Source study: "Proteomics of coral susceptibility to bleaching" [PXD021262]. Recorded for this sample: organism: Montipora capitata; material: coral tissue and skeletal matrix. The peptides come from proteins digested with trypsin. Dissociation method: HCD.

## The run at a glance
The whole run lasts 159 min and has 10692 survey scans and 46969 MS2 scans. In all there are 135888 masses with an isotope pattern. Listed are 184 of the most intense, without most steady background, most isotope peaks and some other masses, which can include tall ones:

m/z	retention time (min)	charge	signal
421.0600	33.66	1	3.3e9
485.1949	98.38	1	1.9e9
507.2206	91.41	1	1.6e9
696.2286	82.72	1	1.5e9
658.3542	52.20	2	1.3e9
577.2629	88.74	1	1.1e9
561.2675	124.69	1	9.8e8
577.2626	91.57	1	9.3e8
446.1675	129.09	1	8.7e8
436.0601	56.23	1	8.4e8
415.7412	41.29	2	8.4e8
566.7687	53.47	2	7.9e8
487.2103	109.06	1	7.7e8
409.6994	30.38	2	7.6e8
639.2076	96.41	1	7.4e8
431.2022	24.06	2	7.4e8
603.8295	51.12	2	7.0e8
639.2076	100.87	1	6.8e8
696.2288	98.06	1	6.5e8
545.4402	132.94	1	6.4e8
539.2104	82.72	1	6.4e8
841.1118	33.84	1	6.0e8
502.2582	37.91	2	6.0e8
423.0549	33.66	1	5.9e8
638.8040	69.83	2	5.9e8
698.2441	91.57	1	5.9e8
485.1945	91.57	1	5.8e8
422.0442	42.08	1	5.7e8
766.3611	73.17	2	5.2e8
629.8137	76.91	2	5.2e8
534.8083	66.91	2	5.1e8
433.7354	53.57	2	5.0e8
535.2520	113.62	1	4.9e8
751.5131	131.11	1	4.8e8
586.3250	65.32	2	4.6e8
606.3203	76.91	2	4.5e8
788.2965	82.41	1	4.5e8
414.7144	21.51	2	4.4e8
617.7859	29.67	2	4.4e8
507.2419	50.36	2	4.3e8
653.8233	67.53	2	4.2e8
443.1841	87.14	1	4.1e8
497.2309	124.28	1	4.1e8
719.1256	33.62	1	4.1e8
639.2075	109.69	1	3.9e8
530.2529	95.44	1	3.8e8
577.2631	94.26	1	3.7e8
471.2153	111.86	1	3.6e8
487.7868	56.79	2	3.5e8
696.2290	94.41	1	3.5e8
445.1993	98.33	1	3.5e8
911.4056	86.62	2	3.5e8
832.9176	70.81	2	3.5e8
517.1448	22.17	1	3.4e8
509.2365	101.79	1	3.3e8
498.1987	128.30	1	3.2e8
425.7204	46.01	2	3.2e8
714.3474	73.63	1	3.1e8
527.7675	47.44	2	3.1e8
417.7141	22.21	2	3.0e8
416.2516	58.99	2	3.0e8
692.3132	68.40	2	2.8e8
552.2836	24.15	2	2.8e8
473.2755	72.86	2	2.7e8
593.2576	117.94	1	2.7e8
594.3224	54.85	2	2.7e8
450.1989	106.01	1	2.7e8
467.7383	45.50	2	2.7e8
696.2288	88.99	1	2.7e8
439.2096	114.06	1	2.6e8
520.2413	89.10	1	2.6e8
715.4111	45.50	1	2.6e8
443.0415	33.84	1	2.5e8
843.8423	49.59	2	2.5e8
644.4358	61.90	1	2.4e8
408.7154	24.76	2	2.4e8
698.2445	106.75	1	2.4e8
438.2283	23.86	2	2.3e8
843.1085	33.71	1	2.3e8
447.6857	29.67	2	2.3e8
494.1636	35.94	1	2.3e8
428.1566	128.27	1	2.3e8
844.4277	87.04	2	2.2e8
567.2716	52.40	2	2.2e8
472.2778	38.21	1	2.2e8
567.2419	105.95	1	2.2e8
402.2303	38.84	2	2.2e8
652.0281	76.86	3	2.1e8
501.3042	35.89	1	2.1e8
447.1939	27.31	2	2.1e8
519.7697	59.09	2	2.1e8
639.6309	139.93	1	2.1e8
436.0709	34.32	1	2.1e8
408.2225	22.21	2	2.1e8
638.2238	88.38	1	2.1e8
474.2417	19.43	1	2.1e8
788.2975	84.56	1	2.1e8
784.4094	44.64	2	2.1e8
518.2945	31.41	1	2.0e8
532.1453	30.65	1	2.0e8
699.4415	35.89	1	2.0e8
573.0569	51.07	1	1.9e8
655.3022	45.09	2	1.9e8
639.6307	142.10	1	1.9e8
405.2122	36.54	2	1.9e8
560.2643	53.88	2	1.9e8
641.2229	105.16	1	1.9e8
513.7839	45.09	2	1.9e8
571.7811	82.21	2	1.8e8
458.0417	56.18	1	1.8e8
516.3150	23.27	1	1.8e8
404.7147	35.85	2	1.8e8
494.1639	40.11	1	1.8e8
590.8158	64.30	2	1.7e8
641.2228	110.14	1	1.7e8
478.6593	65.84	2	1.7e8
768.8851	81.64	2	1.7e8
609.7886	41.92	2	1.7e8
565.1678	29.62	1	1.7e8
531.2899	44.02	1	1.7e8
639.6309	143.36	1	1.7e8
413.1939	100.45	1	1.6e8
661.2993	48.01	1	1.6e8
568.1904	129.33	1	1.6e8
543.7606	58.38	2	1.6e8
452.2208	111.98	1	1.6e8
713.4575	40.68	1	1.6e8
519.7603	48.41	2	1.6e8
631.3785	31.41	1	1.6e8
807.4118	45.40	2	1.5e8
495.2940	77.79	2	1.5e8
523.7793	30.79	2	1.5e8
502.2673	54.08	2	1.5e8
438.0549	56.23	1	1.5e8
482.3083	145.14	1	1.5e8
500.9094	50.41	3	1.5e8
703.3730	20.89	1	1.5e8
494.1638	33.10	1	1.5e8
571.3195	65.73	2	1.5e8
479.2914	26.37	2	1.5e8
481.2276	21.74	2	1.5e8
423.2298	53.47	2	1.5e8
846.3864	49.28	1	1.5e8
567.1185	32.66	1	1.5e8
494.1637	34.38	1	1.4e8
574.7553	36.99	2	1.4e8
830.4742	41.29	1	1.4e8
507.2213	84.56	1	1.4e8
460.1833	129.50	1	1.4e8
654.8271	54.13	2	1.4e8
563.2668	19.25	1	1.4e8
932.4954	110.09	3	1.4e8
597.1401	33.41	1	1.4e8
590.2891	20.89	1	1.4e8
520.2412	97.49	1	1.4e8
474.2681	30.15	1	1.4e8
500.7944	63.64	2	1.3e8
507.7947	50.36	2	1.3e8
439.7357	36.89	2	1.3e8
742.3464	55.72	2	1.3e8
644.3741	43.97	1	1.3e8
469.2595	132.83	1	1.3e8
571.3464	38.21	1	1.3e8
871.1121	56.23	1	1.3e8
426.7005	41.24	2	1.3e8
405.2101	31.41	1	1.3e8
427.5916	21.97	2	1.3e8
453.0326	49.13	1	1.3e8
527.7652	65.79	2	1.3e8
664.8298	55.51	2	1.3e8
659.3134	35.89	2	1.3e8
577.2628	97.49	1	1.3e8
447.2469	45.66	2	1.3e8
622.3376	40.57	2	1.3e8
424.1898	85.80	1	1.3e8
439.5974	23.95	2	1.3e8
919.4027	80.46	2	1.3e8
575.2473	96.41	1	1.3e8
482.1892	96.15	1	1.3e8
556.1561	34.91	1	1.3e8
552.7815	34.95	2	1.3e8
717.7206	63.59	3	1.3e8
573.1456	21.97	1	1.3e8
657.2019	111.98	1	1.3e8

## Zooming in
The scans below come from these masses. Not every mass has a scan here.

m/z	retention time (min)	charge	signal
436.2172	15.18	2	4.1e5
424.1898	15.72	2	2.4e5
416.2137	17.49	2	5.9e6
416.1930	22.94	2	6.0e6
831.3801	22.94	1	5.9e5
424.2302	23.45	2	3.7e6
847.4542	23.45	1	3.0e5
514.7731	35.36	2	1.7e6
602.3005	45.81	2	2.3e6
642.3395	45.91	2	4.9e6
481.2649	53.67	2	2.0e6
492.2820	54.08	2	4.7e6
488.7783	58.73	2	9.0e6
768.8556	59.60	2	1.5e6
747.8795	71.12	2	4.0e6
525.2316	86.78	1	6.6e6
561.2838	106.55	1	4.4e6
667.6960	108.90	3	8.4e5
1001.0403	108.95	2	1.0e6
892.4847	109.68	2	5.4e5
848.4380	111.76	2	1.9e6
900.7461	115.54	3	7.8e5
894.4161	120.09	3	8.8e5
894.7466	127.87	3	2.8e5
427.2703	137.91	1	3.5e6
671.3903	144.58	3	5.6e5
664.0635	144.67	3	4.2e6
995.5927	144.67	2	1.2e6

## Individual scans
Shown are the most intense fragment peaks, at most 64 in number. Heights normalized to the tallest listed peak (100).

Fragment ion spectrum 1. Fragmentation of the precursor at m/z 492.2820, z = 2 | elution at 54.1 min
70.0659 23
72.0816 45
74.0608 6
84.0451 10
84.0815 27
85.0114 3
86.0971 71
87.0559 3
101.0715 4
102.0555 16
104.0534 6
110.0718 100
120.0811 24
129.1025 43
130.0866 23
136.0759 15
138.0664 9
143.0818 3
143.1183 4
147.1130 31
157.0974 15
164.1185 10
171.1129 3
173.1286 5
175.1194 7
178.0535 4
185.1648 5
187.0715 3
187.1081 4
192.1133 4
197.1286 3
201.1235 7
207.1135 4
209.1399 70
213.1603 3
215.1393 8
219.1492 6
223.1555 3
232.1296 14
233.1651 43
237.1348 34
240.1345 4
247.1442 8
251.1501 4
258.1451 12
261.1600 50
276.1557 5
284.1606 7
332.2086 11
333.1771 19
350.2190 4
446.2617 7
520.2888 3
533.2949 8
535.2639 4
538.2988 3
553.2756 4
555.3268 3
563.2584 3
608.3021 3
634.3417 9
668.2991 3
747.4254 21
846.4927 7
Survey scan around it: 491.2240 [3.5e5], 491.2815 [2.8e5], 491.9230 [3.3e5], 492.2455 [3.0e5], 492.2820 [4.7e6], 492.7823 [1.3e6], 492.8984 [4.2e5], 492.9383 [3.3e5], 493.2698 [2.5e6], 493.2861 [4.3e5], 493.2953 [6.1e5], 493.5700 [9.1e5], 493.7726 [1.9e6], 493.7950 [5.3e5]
Putative peptide: HIVTSLGEK
Posterior probability: 99%
Runners-up: none
Identified fragments: 147.1130 = y1, 276.1557 = y2, 333.1771 = y3, 446.2617 = y4, 533.2949 = y5, 634.3417 = y6, 846.4927 = y8, 251.1501 = b2, 350.2190 = b3, 538.2988 = b5, 129.1025 = y1-H2O, 130.0866 = y1-NH3, 258.1451 = y2-H2O, 332.2086 = b3-H2O, 520.2888 = b5-H2O, 223.1555 = a2, 72.0816 = imm V, 74.0608 = imm T, 84.0451 = imm E-H2O, 84.0815 = imm K-NH3, 86.0971 = imm L/I, 102.0555 = imm E, 110.0718 = imm H

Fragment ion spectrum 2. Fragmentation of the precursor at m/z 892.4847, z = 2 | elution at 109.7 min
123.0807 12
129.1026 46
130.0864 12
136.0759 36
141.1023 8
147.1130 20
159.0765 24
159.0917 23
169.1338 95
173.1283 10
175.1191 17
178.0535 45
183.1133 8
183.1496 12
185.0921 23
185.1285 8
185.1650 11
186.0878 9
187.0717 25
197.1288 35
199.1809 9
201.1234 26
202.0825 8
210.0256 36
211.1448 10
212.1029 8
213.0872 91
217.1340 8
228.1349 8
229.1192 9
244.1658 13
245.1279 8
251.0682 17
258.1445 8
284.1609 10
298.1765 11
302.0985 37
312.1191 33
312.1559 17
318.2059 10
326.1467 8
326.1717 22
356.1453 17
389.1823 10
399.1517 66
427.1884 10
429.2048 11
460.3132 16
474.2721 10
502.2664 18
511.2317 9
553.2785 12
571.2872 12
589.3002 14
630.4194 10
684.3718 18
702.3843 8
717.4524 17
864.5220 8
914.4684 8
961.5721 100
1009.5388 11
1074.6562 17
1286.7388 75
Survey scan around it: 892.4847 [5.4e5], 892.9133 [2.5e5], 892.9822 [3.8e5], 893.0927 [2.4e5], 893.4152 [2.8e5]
Putative peptide: unassigned

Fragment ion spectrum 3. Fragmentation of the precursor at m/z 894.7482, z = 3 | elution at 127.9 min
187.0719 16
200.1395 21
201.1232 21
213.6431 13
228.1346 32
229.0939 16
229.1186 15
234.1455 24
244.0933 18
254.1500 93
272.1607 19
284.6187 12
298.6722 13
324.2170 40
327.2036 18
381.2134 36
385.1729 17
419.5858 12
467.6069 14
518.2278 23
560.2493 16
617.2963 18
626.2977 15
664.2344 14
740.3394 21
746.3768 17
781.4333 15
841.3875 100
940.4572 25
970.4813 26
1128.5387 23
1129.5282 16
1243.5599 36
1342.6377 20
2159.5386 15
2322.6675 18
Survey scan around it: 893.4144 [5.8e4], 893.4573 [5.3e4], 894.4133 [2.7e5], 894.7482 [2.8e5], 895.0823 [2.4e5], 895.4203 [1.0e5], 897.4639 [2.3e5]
Putative peptide: ATVMDVYNSMAGVVDSTVTNNMFSK isolated at M+1
Posterior probability: 90%
Runners-up: ATVMDVYN[Deamidated]SMAGVVDSTVTNNMFSK (10%)
The 1 Da shift has two readings: isotope or deamidation.
Identified fragments, taking the likeliest candidate: 234.1455 = y2, 381.2134 = y3, 626.2977 = y5, 740.3394 = y6, 841.3875 = y7, 940.4572 = y8, 1128.5387 = y10, 1243.5599 = y11, 1342.6377 = y12, 272.1607 = b3, 518.2278 = b5, 617.2963 = b6, 254.1500 = b3-H2O, 201.1232 = TV internal, 228.1346 = AGV internal, 229.0939 = NN internal, 327.2036 = AGVV internal

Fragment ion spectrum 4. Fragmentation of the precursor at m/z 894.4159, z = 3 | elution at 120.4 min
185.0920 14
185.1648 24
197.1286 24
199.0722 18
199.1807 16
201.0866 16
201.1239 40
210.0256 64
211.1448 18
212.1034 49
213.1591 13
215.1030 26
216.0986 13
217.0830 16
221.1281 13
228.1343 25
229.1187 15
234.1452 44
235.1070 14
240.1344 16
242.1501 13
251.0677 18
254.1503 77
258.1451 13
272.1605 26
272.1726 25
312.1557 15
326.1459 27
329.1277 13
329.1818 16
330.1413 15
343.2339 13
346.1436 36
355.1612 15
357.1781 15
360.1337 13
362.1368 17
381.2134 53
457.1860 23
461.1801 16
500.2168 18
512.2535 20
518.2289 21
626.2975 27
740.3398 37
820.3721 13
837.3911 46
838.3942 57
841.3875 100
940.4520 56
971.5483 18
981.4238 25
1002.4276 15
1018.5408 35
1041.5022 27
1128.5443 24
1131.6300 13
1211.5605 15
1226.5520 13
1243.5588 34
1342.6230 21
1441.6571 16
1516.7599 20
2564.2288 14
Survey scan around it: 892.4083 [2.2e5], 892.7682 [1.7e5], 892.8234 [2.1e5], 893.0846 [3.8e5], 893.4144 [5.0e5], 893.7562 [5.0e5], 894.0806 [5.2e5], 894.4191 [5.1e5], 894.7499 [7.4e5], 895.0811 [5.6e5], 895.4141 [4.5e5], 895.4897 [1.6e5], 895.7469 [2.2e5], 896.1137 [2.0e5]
Putative peptide: ATVMDVYNSMAGVVDSTVTNNMFSK
Posterior probability: 99%
Runners-up: none
Identified fragments: 234.1452 = y2, 381.2134 = y3, 512.2535 = y4, 626.2975 = y5, 740.3398 = y6, 841.3875 = y7, 940.4520 = y8, 1041.5022 = y9, 1128.5443 = y10, 1243.5588 = y11, 1342.6230 = y12, 272.1605 = b3, 518.2289 = b5, 254.1503 = b3-H2O, 500.2168 = b5-H2O, 228.1343 = AGV internal, 330.1413 = TNN internal, 346.1436 = VMD internal, 360.1337 = NNM internal, 461.1801 = TNNM internal

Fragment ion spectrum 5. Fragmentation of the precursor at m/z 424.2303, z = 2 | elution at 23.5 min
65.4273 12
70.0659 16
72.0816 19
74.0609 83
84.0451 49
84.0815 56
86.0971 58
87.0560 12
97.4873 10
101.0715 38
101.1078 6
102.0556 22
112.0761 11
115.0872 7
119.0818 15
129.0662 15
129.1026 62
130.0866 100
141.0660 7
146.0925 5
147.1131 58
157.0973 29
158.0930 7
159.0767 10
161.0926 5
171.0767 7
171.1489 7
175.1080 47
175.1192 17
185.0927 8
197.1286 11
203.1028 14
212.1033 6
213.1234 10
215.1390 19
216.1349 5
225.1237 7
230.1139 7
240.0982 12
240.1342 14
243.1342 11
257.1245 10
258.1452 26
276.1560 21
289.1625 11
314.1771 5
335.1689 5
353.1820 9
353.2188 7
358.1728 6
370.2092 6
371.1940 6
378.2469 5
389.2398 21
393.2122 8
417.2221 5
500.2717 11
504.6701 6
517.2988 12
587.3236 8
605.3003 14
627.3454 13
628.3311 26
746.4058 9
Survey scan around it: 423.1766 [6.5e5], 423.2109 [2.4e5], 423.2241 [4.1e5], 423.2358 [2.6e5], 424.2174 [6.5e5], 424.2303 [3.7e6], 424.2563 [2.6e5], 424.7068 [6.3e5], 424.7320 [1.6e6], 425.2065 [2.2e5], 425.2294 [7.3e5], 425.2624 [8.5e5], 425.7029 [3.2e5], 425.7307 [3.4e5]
Putative peptide: TTQQIEK
Posterior probability: 99%
Runners-up: none
Identified fragments: 147.1131 = y1, 276.1560 = y2, 389.2398 = y3, 517.2988 = y4, 746.4058 = y6, 203.1028 = b2, 129.1026 = y1-H2O, 130.0866 = y1-NH3, 258.1452 = y2-H2O, 500.2717 = y4-NH3, 627.3454 = y5-H2O, 628.3311 = y5-NH3, 314.1771 = y5-H2O 2+, 185.0927 = b2-H2O, 74.0609 = a1, 175.1080 = a2, 212.1033 = TQ-H2O internal, 215.1390 = IE-CO internal, 225.1237 = IE-H2O internal, 230.1139 = TQ internal, 243.1342 = IE internal, 257.1245 = QQ internal, 353.1820 = QIE-H2O internal, 358.1728 = TQQ internal, 370.2092 = QQI internal, 371.1940 = QIE internal, 84.0451 = imm E-H2O, 84.0815 = imm K-NH3, 86.0971 = imm L/I, 101.0715 = imm Q, 101.1078 = imm K, 102.0556 = imm E

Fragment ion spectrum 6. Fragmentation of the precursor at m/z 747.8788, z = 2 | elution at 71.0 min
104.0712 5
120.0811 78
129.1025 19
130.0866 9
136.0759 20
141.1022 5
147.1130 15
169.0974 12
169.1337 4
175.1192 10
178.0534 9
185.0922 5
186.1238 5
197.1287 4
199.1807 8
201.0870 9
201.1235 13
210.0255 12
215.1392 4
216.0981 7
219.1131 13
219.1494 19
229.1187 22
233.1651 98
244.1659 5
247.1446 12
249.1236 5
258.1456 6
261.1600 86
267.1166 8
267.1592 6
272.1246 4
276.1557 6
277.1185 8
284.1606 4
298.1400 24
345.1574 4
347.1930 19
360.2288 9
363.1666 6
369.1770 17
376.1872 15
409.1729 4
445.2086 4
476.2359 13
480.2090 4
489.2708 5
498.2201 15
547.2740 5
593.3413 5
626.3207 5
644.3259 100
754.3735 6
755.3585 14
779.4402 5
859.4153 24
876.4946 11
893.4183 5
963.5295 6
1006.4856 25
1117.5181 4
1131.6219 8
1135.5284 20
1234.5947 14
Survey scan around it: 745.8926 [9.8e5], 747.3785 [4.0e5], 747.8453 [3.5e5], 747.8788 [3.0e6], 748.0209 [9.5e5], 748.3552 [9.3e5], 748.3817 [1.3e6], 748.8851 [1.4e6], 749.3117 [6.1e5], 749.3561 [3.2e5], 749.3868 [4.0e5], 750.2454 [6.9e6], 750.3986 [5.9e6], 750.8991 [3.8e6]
Putative peptide: IFVEFSQPAEAEK
Posterior probability: 99%
Runners-up: none
Identified fragments: 147.1130 = y1, 276.1557 = y2, 347.1930 = y3, 476.2359 = y4, 547.2740 = y5, 644.3259 = y6, 859.4153 = y8, 1006.4856 = y9, 1135.5284 = y10, 1234.5947 = y11, 261.1600 = b2, 360.2288 = b3, 489.2708 = b4, 129.1025 = y1-H2O, 130.0866 = y1-NH3, 258.1456 = y2-H2O, 626.3207 = y6-H2O, 754.3735 = y7-H2O, 755.3585 = y7-NH3, 1117.5181 = y10-H2O, 233.1651 = a2, 141.1022 = PA-CO internal, 169.0974 = PA internal, 201.0870 = AE internal, 201.1235 = VE-CO internal, 216.0981 = SQ internal, 219.1494 = FV-CO internal, 229.1187 = VE internal, 247.1446 = FV internal, 249.1236 = EF-CO internal, 272.1246 = AEA internal, 277.1185 = EF internal, 298.1400 = PAE internal, 345.1574 = FSQ-H2O internal, 363.1666 = FSQ internal, 369.1770 = PAEA internal, 376.1872 = FVE internal, 498.2201 = PAEAE internal, 120.0811 = imm F

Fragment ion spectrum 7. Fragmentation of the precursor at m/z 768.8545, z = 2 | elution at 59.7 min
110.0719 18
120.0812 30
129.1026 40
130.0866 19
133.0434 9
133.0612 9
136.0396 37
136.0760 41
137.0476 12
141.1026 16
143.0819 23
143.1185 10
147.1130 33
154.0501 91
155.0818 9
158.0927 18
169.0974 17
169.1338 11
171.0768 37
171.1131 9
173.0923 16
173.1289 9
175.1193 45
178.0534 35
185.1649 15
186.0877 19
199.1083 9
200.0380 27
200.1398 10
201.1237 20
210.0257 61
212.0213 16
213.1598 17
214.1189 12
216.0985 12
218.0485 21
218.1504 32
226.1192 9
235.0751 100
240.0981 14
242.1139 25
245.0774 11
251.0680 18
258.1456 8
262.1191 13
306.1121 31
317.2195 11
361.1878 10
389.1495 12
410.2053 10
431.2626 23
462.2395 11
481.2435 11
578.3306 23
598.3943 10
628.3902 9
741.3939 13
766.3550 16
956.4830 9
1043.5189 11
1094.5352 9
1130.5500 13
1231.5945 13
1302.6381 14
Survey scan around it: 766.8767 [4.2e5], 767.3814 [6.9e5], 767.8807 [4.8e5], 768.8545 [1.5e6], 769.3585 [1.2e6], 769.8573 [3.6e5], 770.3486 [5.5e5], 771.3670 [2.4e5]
Putative peptide: SM[Oxidation]ATSSTNYFNVAK
Posterior probability: 99%
Runners-up: none
Identified fragments: 147.1130 = y1, 218.1504 = y2, 317.2195 = y3, 431.2626 = y4, 578.3306 = y5, 741.3939 = y6, 956.4830 = y8, 1043.5189 = y9, 1130.5500 = y10, 1231.5945 = y11, 1302.6381 = y12, 235.0751 = b2, 306.1121 = b3, 129.1026 = y1-H2O, 130.0866 = y1-NH3, 200.1398 = y2-H2O, 201.1237 = y2-NH3, 171.0768 = b2-CH4SO, 242.1139 = b3-CH4SO, 389.1495 = b4-H2O, 361.1878 = FNV internal, 120.0812 = imm F, 136.0760 = imm Y

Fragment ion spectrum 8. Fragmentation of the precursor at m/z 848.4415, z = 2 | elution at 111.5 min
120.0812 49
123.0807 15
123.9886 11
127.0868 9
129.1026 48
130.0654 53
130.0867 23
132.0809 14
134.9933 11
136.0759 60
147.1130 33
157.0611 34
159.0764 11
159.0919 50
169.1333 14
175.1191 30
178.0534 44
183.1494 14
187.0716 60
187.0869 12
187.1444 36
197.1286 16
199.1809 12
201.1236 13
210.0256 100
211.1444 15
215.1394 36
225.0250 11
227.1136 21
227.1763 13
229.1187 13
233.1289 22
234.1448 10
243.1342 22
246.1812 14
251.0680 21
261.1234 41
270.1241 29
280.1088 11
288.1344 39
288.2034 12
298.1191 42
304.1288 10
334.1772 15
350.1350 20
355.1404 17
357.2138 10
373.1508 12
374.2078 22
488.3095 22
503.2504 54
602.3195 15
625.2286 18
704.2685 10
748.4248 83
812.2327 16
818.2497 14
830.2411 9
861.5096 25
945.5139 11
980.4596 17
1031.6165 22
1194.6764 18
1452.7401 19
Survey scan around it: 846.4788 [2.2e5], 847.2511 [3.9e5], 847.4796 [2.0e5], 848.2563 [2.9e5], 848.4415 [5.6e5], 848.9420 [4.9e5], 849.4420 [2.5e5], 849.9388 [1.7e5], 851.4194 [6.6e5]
Putative peptide: EWGEYGLLPYLEVK
Posterior probability: 99%
Runners-up: none
Identified fragments: 147.1130 = y1, 246.1812 = y2, 488.3095 = y4, 748.4248 = y6, 861.5096 = y7, 1031.6165 = y9, 1194.6764 = y10, 373.1508 = b3, 129.1026 = y1-H2O, 130.0867 = y1-NH3, 357.2138 = y3-H2O, 298.1191 = b2-H2O, 355.1404 = b3-H2O, 704.2685 = b6-H2O, 288.1344 = a2, 334.1772 = YGL internal, 350.1350 = GEY internal, 374.2078 = LPY internal, 503.2504 = PYLE internal, 602.3195 = PYLEV internal, 136.0759 = imm Y, 159.0919 = imm W

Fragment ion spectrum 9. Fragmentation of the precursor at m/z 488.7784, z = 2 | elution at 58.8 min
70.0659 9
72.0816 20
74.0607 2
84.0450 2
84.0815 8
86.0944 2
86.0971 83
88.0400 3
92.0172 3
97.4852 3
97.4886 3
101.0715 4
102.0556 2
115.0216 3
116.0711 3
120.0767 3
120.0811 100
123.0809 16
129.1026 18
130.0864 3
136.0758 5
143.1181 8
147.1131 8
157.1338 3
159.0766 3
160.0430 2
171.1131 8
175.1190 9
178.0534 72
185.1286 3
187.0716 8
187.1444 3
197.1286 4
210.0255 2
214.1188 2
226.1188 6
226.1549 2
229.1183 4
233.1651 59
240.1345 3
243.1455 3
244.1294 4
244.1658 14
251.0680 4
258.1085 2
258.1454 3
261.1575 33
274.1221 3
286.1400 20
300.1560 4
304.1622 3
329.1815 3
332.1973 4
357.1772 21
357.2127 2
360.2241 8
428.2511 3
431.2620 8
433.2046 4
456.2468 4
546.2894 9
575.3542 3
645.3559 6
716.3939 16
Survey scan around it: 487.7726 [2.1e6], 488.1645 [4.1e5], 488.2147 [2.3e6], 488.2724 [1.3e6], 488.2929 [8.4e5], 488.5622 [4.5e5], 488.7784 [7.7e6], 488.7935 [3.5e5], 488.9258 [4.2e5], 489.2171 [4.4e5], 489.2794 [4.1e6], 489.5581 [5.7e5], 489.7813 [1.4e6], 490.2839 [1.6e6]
Putative peptide: FLAVDAVNK
Posterior probability: 99%
Runners-up: none
Identified fragments: 147.1131 = y1, 360.2241 = y3, 645.3559 = y6, 261.1575 = b2, 332.1973 = b3, 431.2620 = b4, 546.2894 = b5, 716.3939 = b7, 129.1026 = y1-H2O, 130.0864 = y1-NH3, 244.1294 = y2-NH3, 243.1455 = b2-H2O, 233.1651 = a2, 143.1181 = AV-CO internal, 157.1338 = LA-CO internal, 159.0766 = DA-CO internal, 171.1131 = AV internal, 185.1286 = LA internal, 187.0716 = DA internal, 214.1188 = VN internal, 286.1400 = AVD internal, 357.1772 = AVDA internal, 72.0816 = imm V, 84.0815 = imm K-NH3, 86.0971 = imm L/I, 88.0400 = imm D, 120.0811 = imm F

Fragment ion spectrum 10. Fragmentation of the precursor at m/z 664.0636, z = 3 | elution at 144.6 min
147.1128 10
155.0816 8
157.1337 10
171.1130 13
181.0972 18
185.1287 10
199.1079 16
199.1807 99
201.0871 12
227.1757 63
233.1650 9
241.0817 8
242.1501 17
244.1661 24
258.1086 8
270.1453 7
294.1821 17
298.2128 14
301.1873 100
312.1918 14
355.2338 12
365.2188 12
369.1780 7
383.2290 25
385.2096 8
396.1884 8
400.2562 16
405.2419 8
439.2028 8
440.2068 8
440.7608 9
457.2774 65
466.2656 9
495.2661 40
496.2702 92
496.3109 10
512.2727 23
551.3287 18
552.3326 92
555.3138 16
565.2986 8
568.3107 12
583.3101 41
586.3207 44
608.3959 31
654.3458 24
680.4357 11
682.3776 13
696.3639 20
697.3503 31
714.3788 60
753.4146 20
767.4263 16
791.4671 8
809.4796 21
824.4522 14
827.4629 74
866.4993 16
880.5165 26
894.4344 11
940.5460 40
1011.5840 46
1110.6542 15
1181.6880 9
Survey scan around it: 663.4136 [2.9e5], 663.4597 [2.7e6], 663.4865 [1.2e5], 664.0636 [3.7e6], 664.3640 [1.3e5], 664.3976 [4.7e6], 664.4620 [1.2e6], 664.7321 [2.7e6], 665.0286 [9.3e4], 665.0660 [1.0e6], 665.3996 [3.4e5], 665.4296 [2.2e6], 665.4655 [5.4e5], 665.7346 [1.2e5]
Putative peptide: ILAPTLAEAVALLQEGVGPK
Posterior probability: 90%
Runners-up: none
Identified fragments: 147.1128 = y1, 244.1661 = y2, 301.1873 = y3, 400.2562 = y4, 457.2774 = y5, 586.3207 = y6, 714.3788 = y7, 827.4629 = y8, 940.5460 = y9, 1011.5840 = y10, 1110.6542 = y11, 1181.6880 = y12, 227.1757 = b2, 298.2128 = b3, 496.3109 = b5, 680.4357 = b7, 809.4796 = b8, 880.5165 = b9, 383.2290 = y4-NH3, 568.3107 = y6-H2O, 696.3639 = y7-H2O, 697.3503 = y7-NH3, 682.3776 = y14-H2O 2+, 791.4671 = b8-H2O, 199.1807 = a2, 155.0816 = GP internal, 157.1337 = LA-CO internal, 171.1130 = AV internal, 181.0972 = PT-H2O internal, 185.1287 = LA internal, 199.1079 = PT internal, 201.0871 = AE internal, 242.1501 = LQ internal, 258.1086 = QE internal, 270.1453 = APT internal, 294.1821 = PTL-H2O internal, 312.1918 = PTL internal, 355.2338 = LLQ internal, 385.2096 = LAEA internal, 512.2727 = PTLAE internal, 583.3101 = PTLAEA internal

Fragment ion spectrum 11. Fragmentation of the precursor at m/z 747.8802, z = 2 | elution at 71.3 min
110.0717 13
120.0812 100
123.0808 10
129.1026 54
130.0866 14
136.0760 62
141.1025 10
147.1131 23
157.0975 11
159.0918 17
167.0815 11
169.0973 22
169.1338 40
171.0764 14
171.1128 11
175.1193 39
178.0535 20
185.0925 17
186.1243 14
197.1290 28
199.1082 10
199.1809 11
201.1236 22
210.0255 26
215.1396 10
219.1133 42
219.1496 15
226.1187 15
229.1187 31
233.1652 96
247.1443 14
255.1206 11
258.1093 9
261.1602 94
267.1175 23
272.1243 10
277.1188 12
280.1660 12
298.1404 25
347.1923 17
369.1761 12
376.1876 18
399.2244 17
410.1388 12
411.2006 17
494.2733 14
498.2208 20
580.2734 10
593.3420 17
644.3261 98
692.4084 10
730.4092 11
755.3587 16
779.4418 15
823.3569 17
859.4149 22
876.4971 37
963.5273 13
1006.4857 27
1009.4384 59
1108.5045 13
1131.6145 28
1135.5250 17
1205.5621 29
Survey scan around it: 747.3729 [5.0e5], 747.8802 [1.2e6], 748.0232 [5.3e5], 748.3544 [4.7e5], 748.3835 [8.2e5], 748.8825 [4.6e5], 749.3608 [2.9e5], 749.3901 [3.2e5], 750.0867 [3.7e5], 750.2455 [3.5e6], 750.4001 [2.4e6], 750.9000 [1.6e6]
The same precursor as scan 6 and at about the same time. Shared peaks include scan 6's b2, y1, y3, y6, y8, y9 and y10.
Putative peptide: IFVEFSQPAEAEK
Posterior probability: 99%
Runners-up: none
Identified fragments: 147.1131 = y1, 347.1923 = y3, 644.3261 = y6, 859.4149 = y8, 1006.4857 = y9, 1135.5250 = y10, 261.1602 = b2, 129.1026 = y1-H2O, 130.0866 = y1-NH3, 755.3587 = y7-NH3, 233.1652 = a2, 272.1243 = AEA internal, 298.1404 = PAE internal, 369.1761 = PAEA internal, 376.1876 = FVE internal, 498.2208 = PAEAE internal, 120.0812 = imm F

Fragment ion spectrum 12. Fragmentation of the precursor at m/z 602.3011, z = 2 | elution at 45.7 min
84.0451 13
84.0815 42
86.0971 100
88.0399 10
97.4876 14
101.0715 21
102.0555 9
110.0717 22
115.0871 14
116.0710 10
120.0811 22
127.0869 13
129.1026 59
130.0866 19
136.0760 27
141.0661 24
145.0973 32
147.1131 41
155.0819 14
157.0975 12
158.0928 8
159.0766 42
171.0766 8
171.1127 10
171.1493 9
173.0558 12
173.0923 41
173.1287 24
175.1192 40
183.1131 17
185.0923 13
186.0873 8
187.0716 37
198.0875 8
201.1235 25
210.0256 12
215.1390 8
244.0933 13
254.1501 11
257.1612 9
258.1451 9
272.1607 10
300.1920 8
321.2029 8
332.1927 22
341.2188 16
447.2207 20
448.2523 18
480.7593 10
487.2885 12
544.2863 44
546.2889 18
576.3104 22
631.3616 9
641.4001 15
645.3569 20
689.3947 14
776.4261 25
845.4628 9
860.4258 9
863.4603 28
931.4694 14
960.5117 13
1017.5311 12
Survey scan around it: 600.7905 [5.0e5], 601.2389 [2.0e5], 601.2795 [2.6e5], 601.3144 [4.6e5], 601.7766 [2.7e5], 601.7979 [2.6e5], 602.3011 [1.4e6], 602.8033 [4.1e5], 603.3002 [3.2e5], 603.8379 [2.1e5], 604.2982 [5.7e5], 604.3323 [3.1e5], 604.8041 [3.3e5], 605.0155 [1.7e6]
Putative peptide: ADGDSLVVDGQK
Posterior probability: 99%
Runners-up: none
Identified fragments: 147.1131 = y1, 332.1927 = y3, 447.2207 = y4, 546.2889 = y5, 645.3569 = y6, 480.7593 = y9 2+, 1017.5311 = y10, 187.0716 = b2, 244.0933 = b3, 129.1026 = y1-H2O, 130.0866 = y1-NH3, 257.1612 = y2-H2O, 258.1451 = y2-NH3, 159.0766 = a2, 300.1920 = SLV internal, 84.0451 = imm Q-NH3, 84.0815 = imm K-NH3, 86.0971 = imm L/I, 88.0399 = imm D, 101.0715 = imm Q

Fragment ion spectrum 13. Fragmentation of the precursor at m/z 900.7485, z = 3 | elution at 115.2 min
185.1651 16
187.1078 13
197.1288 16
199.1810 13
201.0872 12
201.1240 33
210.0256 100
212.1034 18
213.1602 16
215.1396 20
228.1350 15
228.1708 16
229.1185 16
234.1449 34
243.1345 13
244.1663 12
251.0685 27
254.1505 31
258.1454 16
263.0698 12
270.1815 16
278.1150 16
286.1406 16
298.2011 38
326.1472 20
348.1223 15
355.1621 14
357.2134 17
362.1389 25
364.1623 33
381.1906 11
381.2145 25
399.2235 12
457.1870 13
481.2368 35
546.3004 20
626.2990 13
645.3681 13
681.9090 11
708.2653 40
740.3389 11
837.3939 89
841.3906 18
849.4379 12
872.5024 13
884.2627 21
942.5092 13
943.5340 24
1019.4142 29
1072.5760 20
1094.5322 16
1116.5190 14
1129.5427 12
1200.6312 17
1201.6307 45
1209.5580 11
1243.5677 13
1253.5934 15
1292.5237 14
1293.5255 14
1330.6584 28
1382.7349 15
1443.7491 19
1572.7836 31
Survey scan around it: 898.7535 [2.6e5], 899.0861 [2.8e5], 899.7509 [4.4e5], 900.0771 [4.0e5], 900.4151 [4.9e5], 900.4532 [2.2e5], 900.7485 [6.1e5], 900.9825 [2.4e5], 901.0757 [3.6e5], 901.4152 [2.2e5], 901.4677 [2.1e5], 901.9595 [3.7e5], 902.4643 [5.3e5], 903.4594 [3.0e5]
Putative peptide: ATVMDVYNSM[Oxidation]AGVVDSTVTNNMFSK isolated at M+3
Posterior probability: 45%
Runners-up: ATVM[Oxidation]DVYNSMAGVVDSTVTNNMFSK isolated at M+3 (40%); ATVM[Oxidation]DVYN[Deamidated]SMAGVVDSTVTNNMFSK isolated at M+2 (5%)
Identified fragments, taking the likeliest candidate: 234.1449 = y2, 381.2145 = y3, 626.2990 = y5, 740.3389 = y6, 841.3906 = y7, 1243.5677 = y11, 254.1505 = b3-H2O, 244.1663 = a3

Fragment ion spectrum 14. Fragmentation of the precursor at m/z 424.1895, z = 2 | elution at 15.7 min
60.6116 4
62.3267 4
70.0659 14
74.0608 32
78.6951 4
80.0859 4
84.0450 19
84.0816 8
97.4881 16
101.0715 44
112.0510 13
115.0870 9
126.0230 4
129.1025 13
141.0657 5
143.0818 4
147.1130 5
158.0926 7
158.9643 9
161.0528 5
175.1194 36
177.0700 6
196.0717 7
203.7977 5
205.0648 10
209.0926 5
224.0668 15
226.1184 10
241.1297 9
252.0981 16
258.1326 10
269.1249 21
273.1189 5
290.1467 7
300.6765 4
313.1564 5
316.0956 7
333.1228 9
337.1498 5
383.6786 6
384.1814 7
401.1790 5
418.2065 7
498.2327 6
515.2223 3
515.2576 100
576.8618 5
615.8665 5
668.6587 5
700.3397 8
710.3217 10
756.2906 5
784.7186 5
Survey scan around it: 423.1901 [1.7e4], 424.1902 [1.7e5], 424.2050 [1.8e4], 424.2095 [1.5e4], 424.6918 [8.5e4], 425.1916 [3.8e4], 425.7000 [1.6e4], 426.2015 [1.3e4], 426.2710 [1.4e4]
Putative peptide: M[Oxidation]GQPQDR
Posterior probability: 99%
Runners-up: none
Identified fragments: 175.1194 = y1, 290.1467 = y2, 418.2065 = y3, 515.2576 = y4, 258.1326 = y4 2+, 700.3397 = y6, 205.0648 = b2, 333.1228 = b3, 158.0926 = y1-NH3, 273.1189 = y2-NH3, 401.1790 = y3-NH3, 498.2327 = y4-NH3, 313.1564 = y5-H2O 2+, 141.0657 = b2-CH4SO, 269.1249 = b3-CH4SO, 316.0956 = b3-NH3, 177.0700 = a2, 226.1184 = QP internal, 70.0659 = imm P, 84.0450 = imm Q-NH3, 101.0715 = imm Q

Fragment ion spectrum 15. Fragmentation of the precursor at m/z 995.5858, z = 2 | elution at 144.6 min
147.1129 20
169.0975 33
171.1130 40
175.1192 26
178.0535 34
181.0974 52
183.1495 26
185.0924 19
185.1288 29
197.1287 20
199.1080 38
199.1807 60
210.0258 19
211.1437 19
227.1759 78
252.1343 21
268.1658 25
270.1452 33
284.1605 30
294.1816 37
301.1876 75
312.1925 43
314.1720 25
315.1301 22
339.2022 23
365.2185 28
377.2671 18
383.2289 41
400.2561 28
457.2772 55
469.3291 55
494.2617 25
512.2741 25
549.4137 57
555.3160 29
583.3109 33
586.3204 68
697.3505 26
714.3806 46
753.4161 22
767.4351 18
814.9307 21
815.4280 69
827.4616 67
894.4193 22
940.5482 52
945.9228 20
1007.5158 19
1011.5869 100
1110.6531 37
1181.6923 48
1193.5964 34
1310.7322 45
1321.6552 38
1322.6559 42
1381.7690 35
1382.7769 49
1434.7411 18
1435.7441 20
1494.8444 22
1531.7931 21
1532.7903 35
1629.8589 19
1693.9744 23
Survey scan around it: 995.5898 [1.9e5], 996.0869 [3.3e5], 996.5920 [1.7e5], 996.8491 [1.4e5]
The same neutral mass as scan 10, in a different charge state and at about the same time. The peaks in common include scan 10's y5, y6, y7, y8, y9, y10, y11 and y12.
Putative peptide: ILAPTLAEAVALLQEGVGPK
Posterior probability: 99%
Runners-up: none
Identified fragments: 147.1129 = y1, 301.1876 = y3, 400.2561 = y4, 457.2772 = y5, 586.3204 = y6, 714.3806 = y7, 827.4616 = y8, 940.5482 = y9, 1011.5869 = y10, 1110.6531 = y11, 1181.6923 = y12, 1310.7322 = y13, 1381.7690 = y14, 1494.8444 = y15, 227.1759 = b2, 284.1605 = y3-NH3, 383.2289 = y4-NH3, 697.3505 = y7-NH3, 199.1807 = a2, 169.0975 = AP internal, 171.1130 = AV internal, 181.0974 = PT-H2O internal, 185.1288 = LA internal, 199.1080 = PT internal, 252.1343 = APT-H2O internal, 270.1452 = APT internal, 294.1816 = PTL-H2O internal, 312.1925 = PTL internal, 314.1720 = LAE internal, 315.1301 = QEG internal, 512.2741 = PTLAE internal, 583.3109 = PTLAEA internal, 1382.7769 = y14 iso1

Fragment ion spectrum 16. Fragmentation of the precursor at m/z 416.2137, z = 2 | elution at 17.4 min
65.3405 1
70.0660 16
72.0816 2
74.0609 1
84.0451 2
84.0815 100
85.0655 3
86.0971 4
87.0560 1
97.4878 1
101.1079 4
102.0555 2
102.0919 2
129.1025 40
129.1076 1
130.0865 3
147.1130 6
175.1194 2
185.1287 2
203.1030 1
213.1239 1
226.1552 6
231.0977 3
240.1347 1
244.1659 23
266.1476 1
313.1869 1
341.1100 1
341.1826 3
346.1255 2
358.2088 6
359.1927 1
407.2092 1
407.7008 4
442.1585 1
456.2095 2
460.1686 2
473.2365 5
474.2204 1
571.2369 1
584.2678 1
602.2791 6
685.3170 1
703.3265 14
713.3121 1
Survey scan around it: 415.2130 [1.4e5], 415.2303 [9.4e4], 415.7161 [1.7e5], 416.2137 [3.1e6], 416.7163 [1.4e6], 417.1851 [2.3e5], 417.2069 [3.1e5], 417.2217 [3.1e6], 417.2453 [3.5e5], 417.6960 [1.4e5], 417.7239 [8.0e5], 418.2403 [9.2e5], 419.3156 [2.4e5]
Putative peptide: KTQDDPK
Posterior probability: 99%
Runners-up: none
Identified fragments: 147.1130 = y1, 244.1659 = y2, 359.1927 = y3, 474.2204 = y4, 602.2791 = y5, 703.3265 = y6, 358.2088 = b3, 473.2365 = b4, 685.3170 = b6, 129.1025 = y1-H2O, 130.0865 = y1-NH3, 226.1552 = y2-H2O, 584.2678 = y5-H2O, 213.1239 = b2-NH3, 341.1826 = b3-NH3, 456.2095 = b4-NH3, 571.2369 = b5-NH3, 101.1079 = a1, 407.2092 = precursor-H2O 2+, 407.7008 = precursor-NH3 2+, 460.1686 = TQDD internal, 70.0660 = imm P, 74.0609 = imm T, 84.0451 = imm Q-NH3, 84.0815 = imm K-NH3

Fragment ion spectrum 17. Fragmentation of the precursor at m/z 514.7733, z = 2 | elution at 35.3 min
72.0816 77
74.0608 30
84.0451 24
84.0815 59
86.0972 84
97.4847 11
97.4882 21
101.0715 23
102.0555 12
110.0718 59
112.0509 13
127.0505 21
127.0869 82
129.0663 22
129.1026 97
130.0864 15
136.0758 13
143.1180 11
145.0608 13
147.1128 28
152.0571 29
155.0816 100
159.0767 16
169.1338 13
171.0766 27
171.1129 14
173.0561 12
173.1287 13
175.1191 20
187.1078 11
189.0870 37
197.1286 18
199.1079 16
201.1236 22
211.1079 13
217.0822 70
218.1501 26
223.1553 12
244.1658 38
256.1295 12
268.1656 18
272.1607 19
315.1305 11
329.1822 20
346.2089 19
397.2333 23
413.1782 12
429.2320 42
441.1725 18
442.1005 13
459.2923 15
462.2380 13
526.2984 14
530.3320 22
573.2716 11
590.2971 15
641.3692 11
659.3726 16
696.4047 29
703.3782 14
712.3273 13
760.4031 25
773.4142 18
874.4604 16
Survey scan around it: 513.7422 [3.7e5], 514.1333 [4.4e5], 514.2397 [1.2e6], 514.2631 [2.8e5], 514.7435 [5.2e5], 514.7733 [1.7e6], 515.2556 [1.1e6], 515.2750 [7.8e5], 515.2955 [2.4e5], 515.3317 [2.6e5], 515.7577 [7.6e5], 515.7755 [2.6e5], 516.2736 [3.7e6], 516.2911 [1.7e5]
Putative peptide: GPTNEALQAK
Posterior probability: 99%
Runners-up: none
Identified fragments: 147.1128 = y1, 218.1501 = y2, 346.2089 = y3, 459.2923 = y4, 530.3320 = y5, 659.3726 = y6, 773.4142 = y7, 874.4604 = y8, 155.0816 = b2, 256.1295 = b3, 129.1026 = y1-H2O, 130.0864 = y1-NH3, 201.1236 = y2-NH3, 329.1822 = y3-NH3, 127.0869 = a2, 315.1305 = NEA internal, 74.0608 = imm T, 84.0451 = imm E-H2O, 84.0815 = imm K-NH3, 86.0972 = imm L/I, 101.0715 = imm Q, 102.0555 = imm E

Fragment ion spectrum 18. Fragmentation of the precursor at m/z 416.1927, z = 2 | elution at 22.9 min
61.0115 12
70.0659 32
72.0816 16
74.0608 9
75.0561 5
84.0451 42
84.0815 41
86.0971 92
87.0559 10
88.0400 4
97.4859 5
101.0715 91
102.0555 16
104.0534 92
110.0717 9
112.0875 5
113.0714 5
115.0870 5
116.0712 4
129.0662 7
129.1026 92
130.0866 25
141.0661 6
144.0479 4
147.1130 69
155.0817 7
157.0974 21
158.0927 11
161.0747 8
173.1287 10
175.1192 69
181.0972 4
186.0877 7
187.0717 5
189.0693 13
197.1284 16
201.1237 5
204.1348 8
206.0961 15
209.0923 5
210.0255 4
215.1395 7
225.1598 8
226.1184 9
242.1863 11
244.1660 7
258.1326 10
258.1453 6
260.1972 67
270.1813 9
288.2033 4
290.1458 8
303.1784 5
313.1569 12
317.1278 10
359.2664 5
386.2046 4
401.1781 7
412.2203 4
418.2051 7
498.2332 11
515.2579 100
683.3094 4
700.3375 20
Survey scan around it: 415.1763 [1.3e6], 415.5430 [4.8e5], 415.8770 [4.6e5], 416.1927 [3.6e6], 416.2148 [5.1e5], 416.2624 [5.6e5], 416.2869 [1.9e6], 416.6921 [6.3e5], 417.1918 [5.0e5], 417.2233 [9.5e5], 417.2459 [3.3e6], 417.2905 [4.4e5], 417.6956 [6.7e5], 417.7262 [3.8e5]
Relative to scan 14, this peptide measures about 15.99 Da lighter. Recurring here: scan 14's y1, y2, y3, y4, y4 2+ and y6. Moved by the same mass: scan 14's b2 to 189.0693, b3 to 317.1278.
Putative peptide: MGQPQDR
Posterior probability: 99%
Runners-up: none
Identified fragments: 175.1192 = y1, 290.1458 = y2, 418.2051 = y3, 515.2579 = y4, 258.1326 = y4 2+, 700.3375 = y6, 189.0693 = b2, 317.1278 = b3, 158.0927 = y1-NH3, 401.1781 = y3-NH3, 498.2332 = y4-NH3, 313.1569 = y5-H2O 2+, 683.3094 = y6-NH3, 161.0747 = a2, 70.0659 = imm P, 84.0451 = imm Q-NH3, 88.0400 = imm D, 101.0715 = imm Q, 104.0534 = imm M, 112.0875 = imm R-NH3

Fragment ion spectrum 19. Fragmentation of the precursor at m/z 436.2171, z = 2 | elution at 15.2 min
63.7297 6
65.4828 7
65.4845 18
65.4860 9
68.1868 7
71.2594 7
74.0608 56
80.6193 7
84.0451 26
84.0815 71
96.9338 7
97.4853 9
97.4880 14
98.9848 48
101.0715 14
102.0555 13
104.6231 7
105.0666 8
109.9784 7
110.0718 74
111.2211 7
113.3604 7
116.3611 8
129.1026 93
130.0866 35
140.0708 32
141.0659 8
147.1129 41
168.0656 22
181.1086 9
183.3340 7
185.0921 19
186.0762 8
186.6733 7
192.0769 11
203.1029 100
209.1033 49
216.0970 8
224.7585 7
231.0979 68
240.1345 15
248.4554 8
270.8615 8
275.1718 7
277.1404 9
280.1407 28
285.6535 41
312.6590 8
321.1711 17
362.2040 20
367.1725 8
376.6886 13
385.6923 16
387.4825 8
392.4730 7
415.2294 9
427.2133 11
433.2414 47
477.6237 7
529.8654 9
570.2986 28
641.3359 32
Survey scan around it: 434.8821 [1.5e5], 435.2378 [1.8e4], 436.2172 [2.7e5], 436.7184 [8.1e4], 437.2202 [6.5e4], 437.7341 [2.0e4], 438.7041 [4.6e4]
Putative peptide: TEAHASQK
Posterior probability: 99%
Runners-up: none
Identified fragments: 147.1129 = y1, 275.1718 = y2, 362.2040 = y3, 433.2414 = y4, 570.2986 = y5, 285.6535 = y5 2+, 641.3359 = y6, 321.1711 = y6 2+, 385.6923 = y7 2+, 231.0979 = b2, 129.1026 = y1-H2O, 130.0866 = y1-NH3, 415.2294 = y4-H2O, 277.1404 = y5-NH3 2+, 312.6590 = y6-NH3 2+, 376.6886 = y7-H2O 2+, 74.0608 = a1, 203.1029 = a2, 427.2133 = precursor-H2O 2+, 181.1086 = AH-CO internal, 209.1033 = AH internal, 216.0970 = SQ internal, 280.1407 = AHA internal, 367.1725 = AHAS internal, 84.0451 = imm E-H2O, 84.0815 = imm K-NH3, 101.0715 = imm Q, 102.0555 = imm E, 110.0718 = imm H

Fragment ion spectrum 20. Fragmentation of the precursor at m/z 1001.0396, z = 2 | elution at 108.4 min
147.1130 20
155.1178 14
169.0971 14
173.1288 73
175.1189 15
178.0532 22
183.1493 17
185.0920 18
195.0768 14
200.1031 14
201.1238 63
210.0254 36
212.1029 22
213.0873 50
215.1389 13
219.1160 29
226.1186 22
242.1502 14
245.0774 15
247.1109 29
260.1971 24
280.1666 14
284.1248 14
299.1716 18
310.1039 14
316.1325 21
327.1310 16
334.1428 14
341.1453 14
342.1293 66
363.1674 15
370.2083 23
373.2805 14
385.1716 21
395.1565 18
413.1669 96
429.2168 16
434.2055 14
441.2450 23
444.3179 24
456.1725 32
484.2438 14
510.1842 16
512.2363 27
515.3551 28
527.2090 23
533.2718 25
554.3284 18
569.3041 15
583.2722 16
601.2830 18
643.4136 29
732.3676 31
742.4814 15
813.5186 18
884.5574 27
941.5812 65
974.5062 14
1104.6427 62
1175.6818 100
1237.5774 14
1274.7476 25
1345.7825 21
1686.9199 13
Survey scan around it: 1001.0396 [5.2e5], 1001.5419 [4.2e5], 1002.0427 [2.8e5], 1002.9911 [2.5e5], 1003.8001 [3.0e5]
Putative peptide: SINPDEAVAYGAAVQAAILK
Posterior probability: 99%
Runners-up: none
Identified fragments: 147.1130 = y1, 260.1971 = y2, 373.2805 = y3, 444.3179 = y4, 515.3551 = y5, 643.4136 = y6, 742.4814 = y7, 813.5186 = y8, 884.5574 = y9, 941.5812 = y10, 1104.6427 = y11, 1175.6818 = y12, 1274.7476 = y13, 1345.7825 = y14, 1686.9199 = y17, 201.1238 = b2, 173.1288 = a2, 200.1031 = GAA internal, 242.1502 = AVA internal, 299.1716 = AVQ internal, 327.1310 = NPD internal, 342.1293 = PDE internal, 363.1674 = AYGA internal, 370.2083 = AAVQ internal, 413.1669 = PDEA internal, 456.1725 = NPDE internal, 512.2363 = PDEAV internal, 583.2722 = PDEAVA internal

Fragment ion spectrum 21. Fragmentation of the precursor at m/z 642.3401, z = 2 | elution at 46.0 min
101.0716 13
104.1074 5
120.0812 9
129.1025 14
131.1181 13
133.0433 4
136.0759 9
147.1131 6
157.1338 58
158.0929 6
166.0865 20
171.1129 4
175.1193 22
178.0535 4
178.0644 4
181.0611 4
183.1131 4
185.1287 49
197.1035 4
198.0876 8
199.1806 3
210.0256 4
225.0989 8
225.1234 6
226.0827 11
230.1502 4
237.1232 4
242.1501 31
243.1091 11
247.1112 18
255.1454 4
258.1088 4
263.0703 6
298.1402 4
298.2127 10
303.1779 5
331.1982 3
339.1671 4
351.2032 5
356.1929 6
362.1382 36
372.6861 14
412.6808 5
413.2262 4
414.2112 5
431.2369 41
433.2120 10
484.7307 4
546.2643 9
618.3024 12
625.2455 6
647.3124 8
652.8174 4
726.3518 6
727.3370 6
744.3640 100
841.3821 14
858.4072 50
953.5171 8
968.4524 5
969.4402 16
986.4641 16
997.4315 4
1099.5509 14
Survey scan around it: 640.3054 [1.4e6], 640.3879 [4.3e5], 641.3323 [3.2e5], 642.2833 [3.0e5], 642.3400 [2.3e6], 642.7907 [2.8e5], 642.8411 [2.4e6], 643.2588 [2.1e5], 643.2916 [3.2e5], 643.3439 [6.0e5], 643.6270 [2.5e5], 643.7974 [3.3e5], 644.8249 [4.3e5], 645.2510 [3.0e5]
Putative peptide: AIIQNPTDQQR
Posterior probability: 99%
Runners-up: none
Identified fragments: 175.1193 = y1, 303.1779 = y2, 431.2369 = y3, 546.2643 = y4, 647.3124 = y5, 744.3640 = y6, 372.6861 = y6 2+, 858.4072 = y7, 986.4641 = y8, 1099.5509 = y9, 185.1287 = b2, 298.2127 = b3, 158.0929 = y1-NH3, 413.2262 = y3-H2O, 414.2112 = y3-NH3, 726.3518 = y6-H2O, 727.3370 = y6-NH3, 841.3821 = y7-NH3, 968.4524 = y8-H2O, 969.4402 = y8-NH3, 484.7307 = y8-H2O 2+, 157.1338 = a2, 242.1501 = IQ internal, 243.1091 = QN internal, 356.1929 = IQN internal, 101.0716 = imm Q

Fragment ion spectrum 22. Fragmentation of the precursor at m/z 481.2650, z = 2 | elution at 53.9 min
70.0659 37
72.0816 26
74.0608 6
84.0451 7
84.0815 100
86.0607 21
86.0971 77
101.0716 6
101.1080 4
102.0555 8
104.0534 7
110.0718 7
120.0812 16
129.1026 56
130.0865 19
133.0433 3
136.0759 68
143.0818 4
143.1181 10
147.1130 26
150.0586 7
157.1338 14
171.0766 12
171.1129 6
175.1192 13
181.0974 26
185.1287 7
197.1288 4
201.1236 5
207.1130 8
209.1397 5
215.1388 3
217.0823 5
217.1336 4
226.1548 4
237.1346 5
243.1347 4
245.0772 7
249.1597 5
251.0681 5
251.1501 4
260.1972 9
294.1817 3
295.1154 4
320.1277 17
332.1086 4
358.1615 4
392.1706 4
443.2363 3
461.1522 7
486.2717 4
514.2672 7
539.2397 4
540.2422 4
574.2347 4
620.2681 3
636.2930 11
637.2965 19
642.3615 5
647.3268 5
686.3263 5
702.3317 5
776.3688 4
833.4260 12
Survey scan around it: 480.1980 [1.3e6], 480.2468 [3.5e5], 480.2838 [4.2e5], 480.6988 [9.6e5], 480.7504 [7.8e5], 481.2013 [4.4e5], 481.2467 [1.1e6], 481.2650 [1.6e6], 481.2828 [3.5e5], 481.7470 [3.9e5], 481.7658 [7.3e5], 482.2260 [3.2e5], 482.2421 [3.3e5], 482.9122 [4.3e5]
Putative peptide: KSEDELLK
Posterior probability: 90%
Runners-up: none
Identified fragments: 147.1130 = y1, 260.1972 = y2, 833.4260 = y7, 702.3317 = b6, 129.1026 = y1-H2O, 130.0865 = y1-NH3, 101.1080 = a1, 84.0451 = imm E-H2O, 84.0815 = imm K-NH3, 86.0971 = imm L/I, 102.0555 = imm E

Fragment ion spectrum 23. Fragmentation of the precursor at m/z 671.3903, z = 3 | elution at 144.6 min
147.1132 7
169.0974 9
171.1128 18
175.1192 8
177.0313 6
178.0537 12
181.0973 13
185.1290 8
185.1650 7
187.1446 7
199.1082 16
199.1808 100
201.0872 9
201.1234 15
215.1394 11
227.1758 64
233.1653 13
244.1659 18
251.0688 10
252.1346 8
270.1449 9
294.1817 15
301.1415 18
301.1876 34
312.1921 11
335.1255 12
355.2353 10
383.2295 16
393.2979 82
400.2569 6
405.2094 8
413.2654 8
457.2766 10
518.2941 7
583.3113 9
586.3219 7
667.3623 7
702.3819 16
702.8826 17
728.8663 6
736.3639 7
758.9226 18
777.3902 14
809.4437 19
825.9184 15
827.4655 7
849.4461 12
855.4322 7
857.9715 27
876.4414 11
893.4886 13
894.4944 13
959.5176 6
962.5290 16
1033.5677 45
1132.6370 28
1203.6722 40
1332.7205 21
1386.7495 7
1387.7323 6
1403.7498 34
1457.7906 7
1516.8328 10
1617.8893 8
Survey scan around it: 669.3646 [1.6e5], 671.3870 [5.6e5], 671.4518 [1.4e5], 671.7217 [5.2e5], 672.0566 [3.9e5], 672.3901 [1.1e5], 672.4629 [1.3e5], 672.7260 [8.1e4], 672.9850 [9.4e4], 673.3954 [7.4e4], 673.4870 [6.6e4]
Relative to scan 10, this peptide measures about 21.98 Da heavier. Shared peaks include scan 10's b2, y1, y2, y3, y4 and y5. Shifted by that mass: scan 10's y7 to 736.3639, y8 to 849.4461, y9 to 962.5290, y10 to 1033.5677, y11 to 1132.6370.
Putative peptide: ILAPTLAEAVALLQEGVGPK and a sodium ion in place of a proton (+21.982 Da), position not fixed by the fragments
Posterior probability: 90%
Runners-up: none
Identified fragments: 147.1132 = y1, 244.1659 = y2, 301.1876 = y3, 400.2569 = y4, 457.2766 = y5, 736.3639 = y7, 849.4461 = y8, 962.5290 = y9, 1033.5677 = y10, 1132.6370 = y11, 1203.6722 = y12, 1332.7205 = y13, 1403.7498 = y14, 702.3819 = y14 2+, 1516.8328 = y15, 758.9226 = y15 2+, 1617.8893 = y16, 809.4437 = y16 2+, 857.9715 = y17 2+, 893.4886 = y18 2+, 227.1758 = b2, 383.2295 = y4-NH3, 199.1808 = a2, 169.0974 = AP internal, 171.1128 = AV internal, 181.0973 = PT-H2O internal, 185.1290 = LA internal, 187.1446 = TL-CO internal, 199.1082 = PT internal, 201.0872 = AE internal, 215.1394 = TL internal, 252.1346 = APT-H2O internal, 270.1449 = APT internal, 294.1817 = PTL-H2O internal, 312.1921 = PTL internal, 355.2353 = LLQ internal, 583.3113 = PTLAEA internal, 702.8826 = y14 2+ iso1

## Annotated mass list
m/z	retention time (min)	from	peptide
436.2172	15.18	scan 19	TEAHASQK
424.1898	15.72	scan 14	M[Oxidation]GQPQDR
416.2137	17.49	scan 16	KTQDDPK
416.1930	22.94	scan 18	MGQPQDR
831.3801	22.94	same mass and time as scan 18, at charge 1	MGQPQDR
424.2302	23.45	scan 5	TTQQIEK
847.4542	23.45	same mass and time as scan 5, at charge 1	TTQQIEK
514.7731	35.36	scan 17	GPTNEALQAK
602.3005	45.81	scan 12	ADGDSLVVDGQK
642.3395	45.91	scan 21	AIIQNPTDQQR
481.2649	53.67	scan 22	KSEDELLK
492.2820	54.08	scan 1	HIVTSLGEK
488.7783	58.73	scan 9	FLAVDAVNK
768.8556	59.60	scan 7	SM[Oxidation]ATSSTNYFNVAK
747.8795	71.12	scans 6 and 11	IFVEFSQPAEAEK
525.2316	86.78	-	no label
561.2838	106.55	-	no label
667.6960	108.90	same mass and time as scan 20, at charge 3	SINPDEAVAYGAAVQAAILK
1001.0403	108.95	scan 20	SINPDEAVAYGAAVQAAILK
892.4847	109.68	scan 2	no label
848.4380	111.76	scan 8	EWGEYGLLPYLEVK
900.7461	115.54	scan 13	ATVMDVYNSM[Oxidation]AGVVDSTVTNNMFSK isolated at M+3 (modification uncertain)
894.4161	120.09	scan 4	ATVMDVYNSMAGVVDSTVTNNMFSK
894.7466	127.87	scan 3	ATVMDVYNSMAGVVDSTVTNNMFSK isolated at M+1
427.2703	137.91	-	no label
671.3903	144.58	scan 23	ILAPTLAEAVALLQEGVGPK and a sodium ion in place of a proton (+21.982 Da), position not fixed by the fragments
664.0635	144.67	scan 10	ILAPTLAEAVALLQEGVGPK
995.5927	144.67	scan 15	ILAPTLAEAVALLQEGVGPK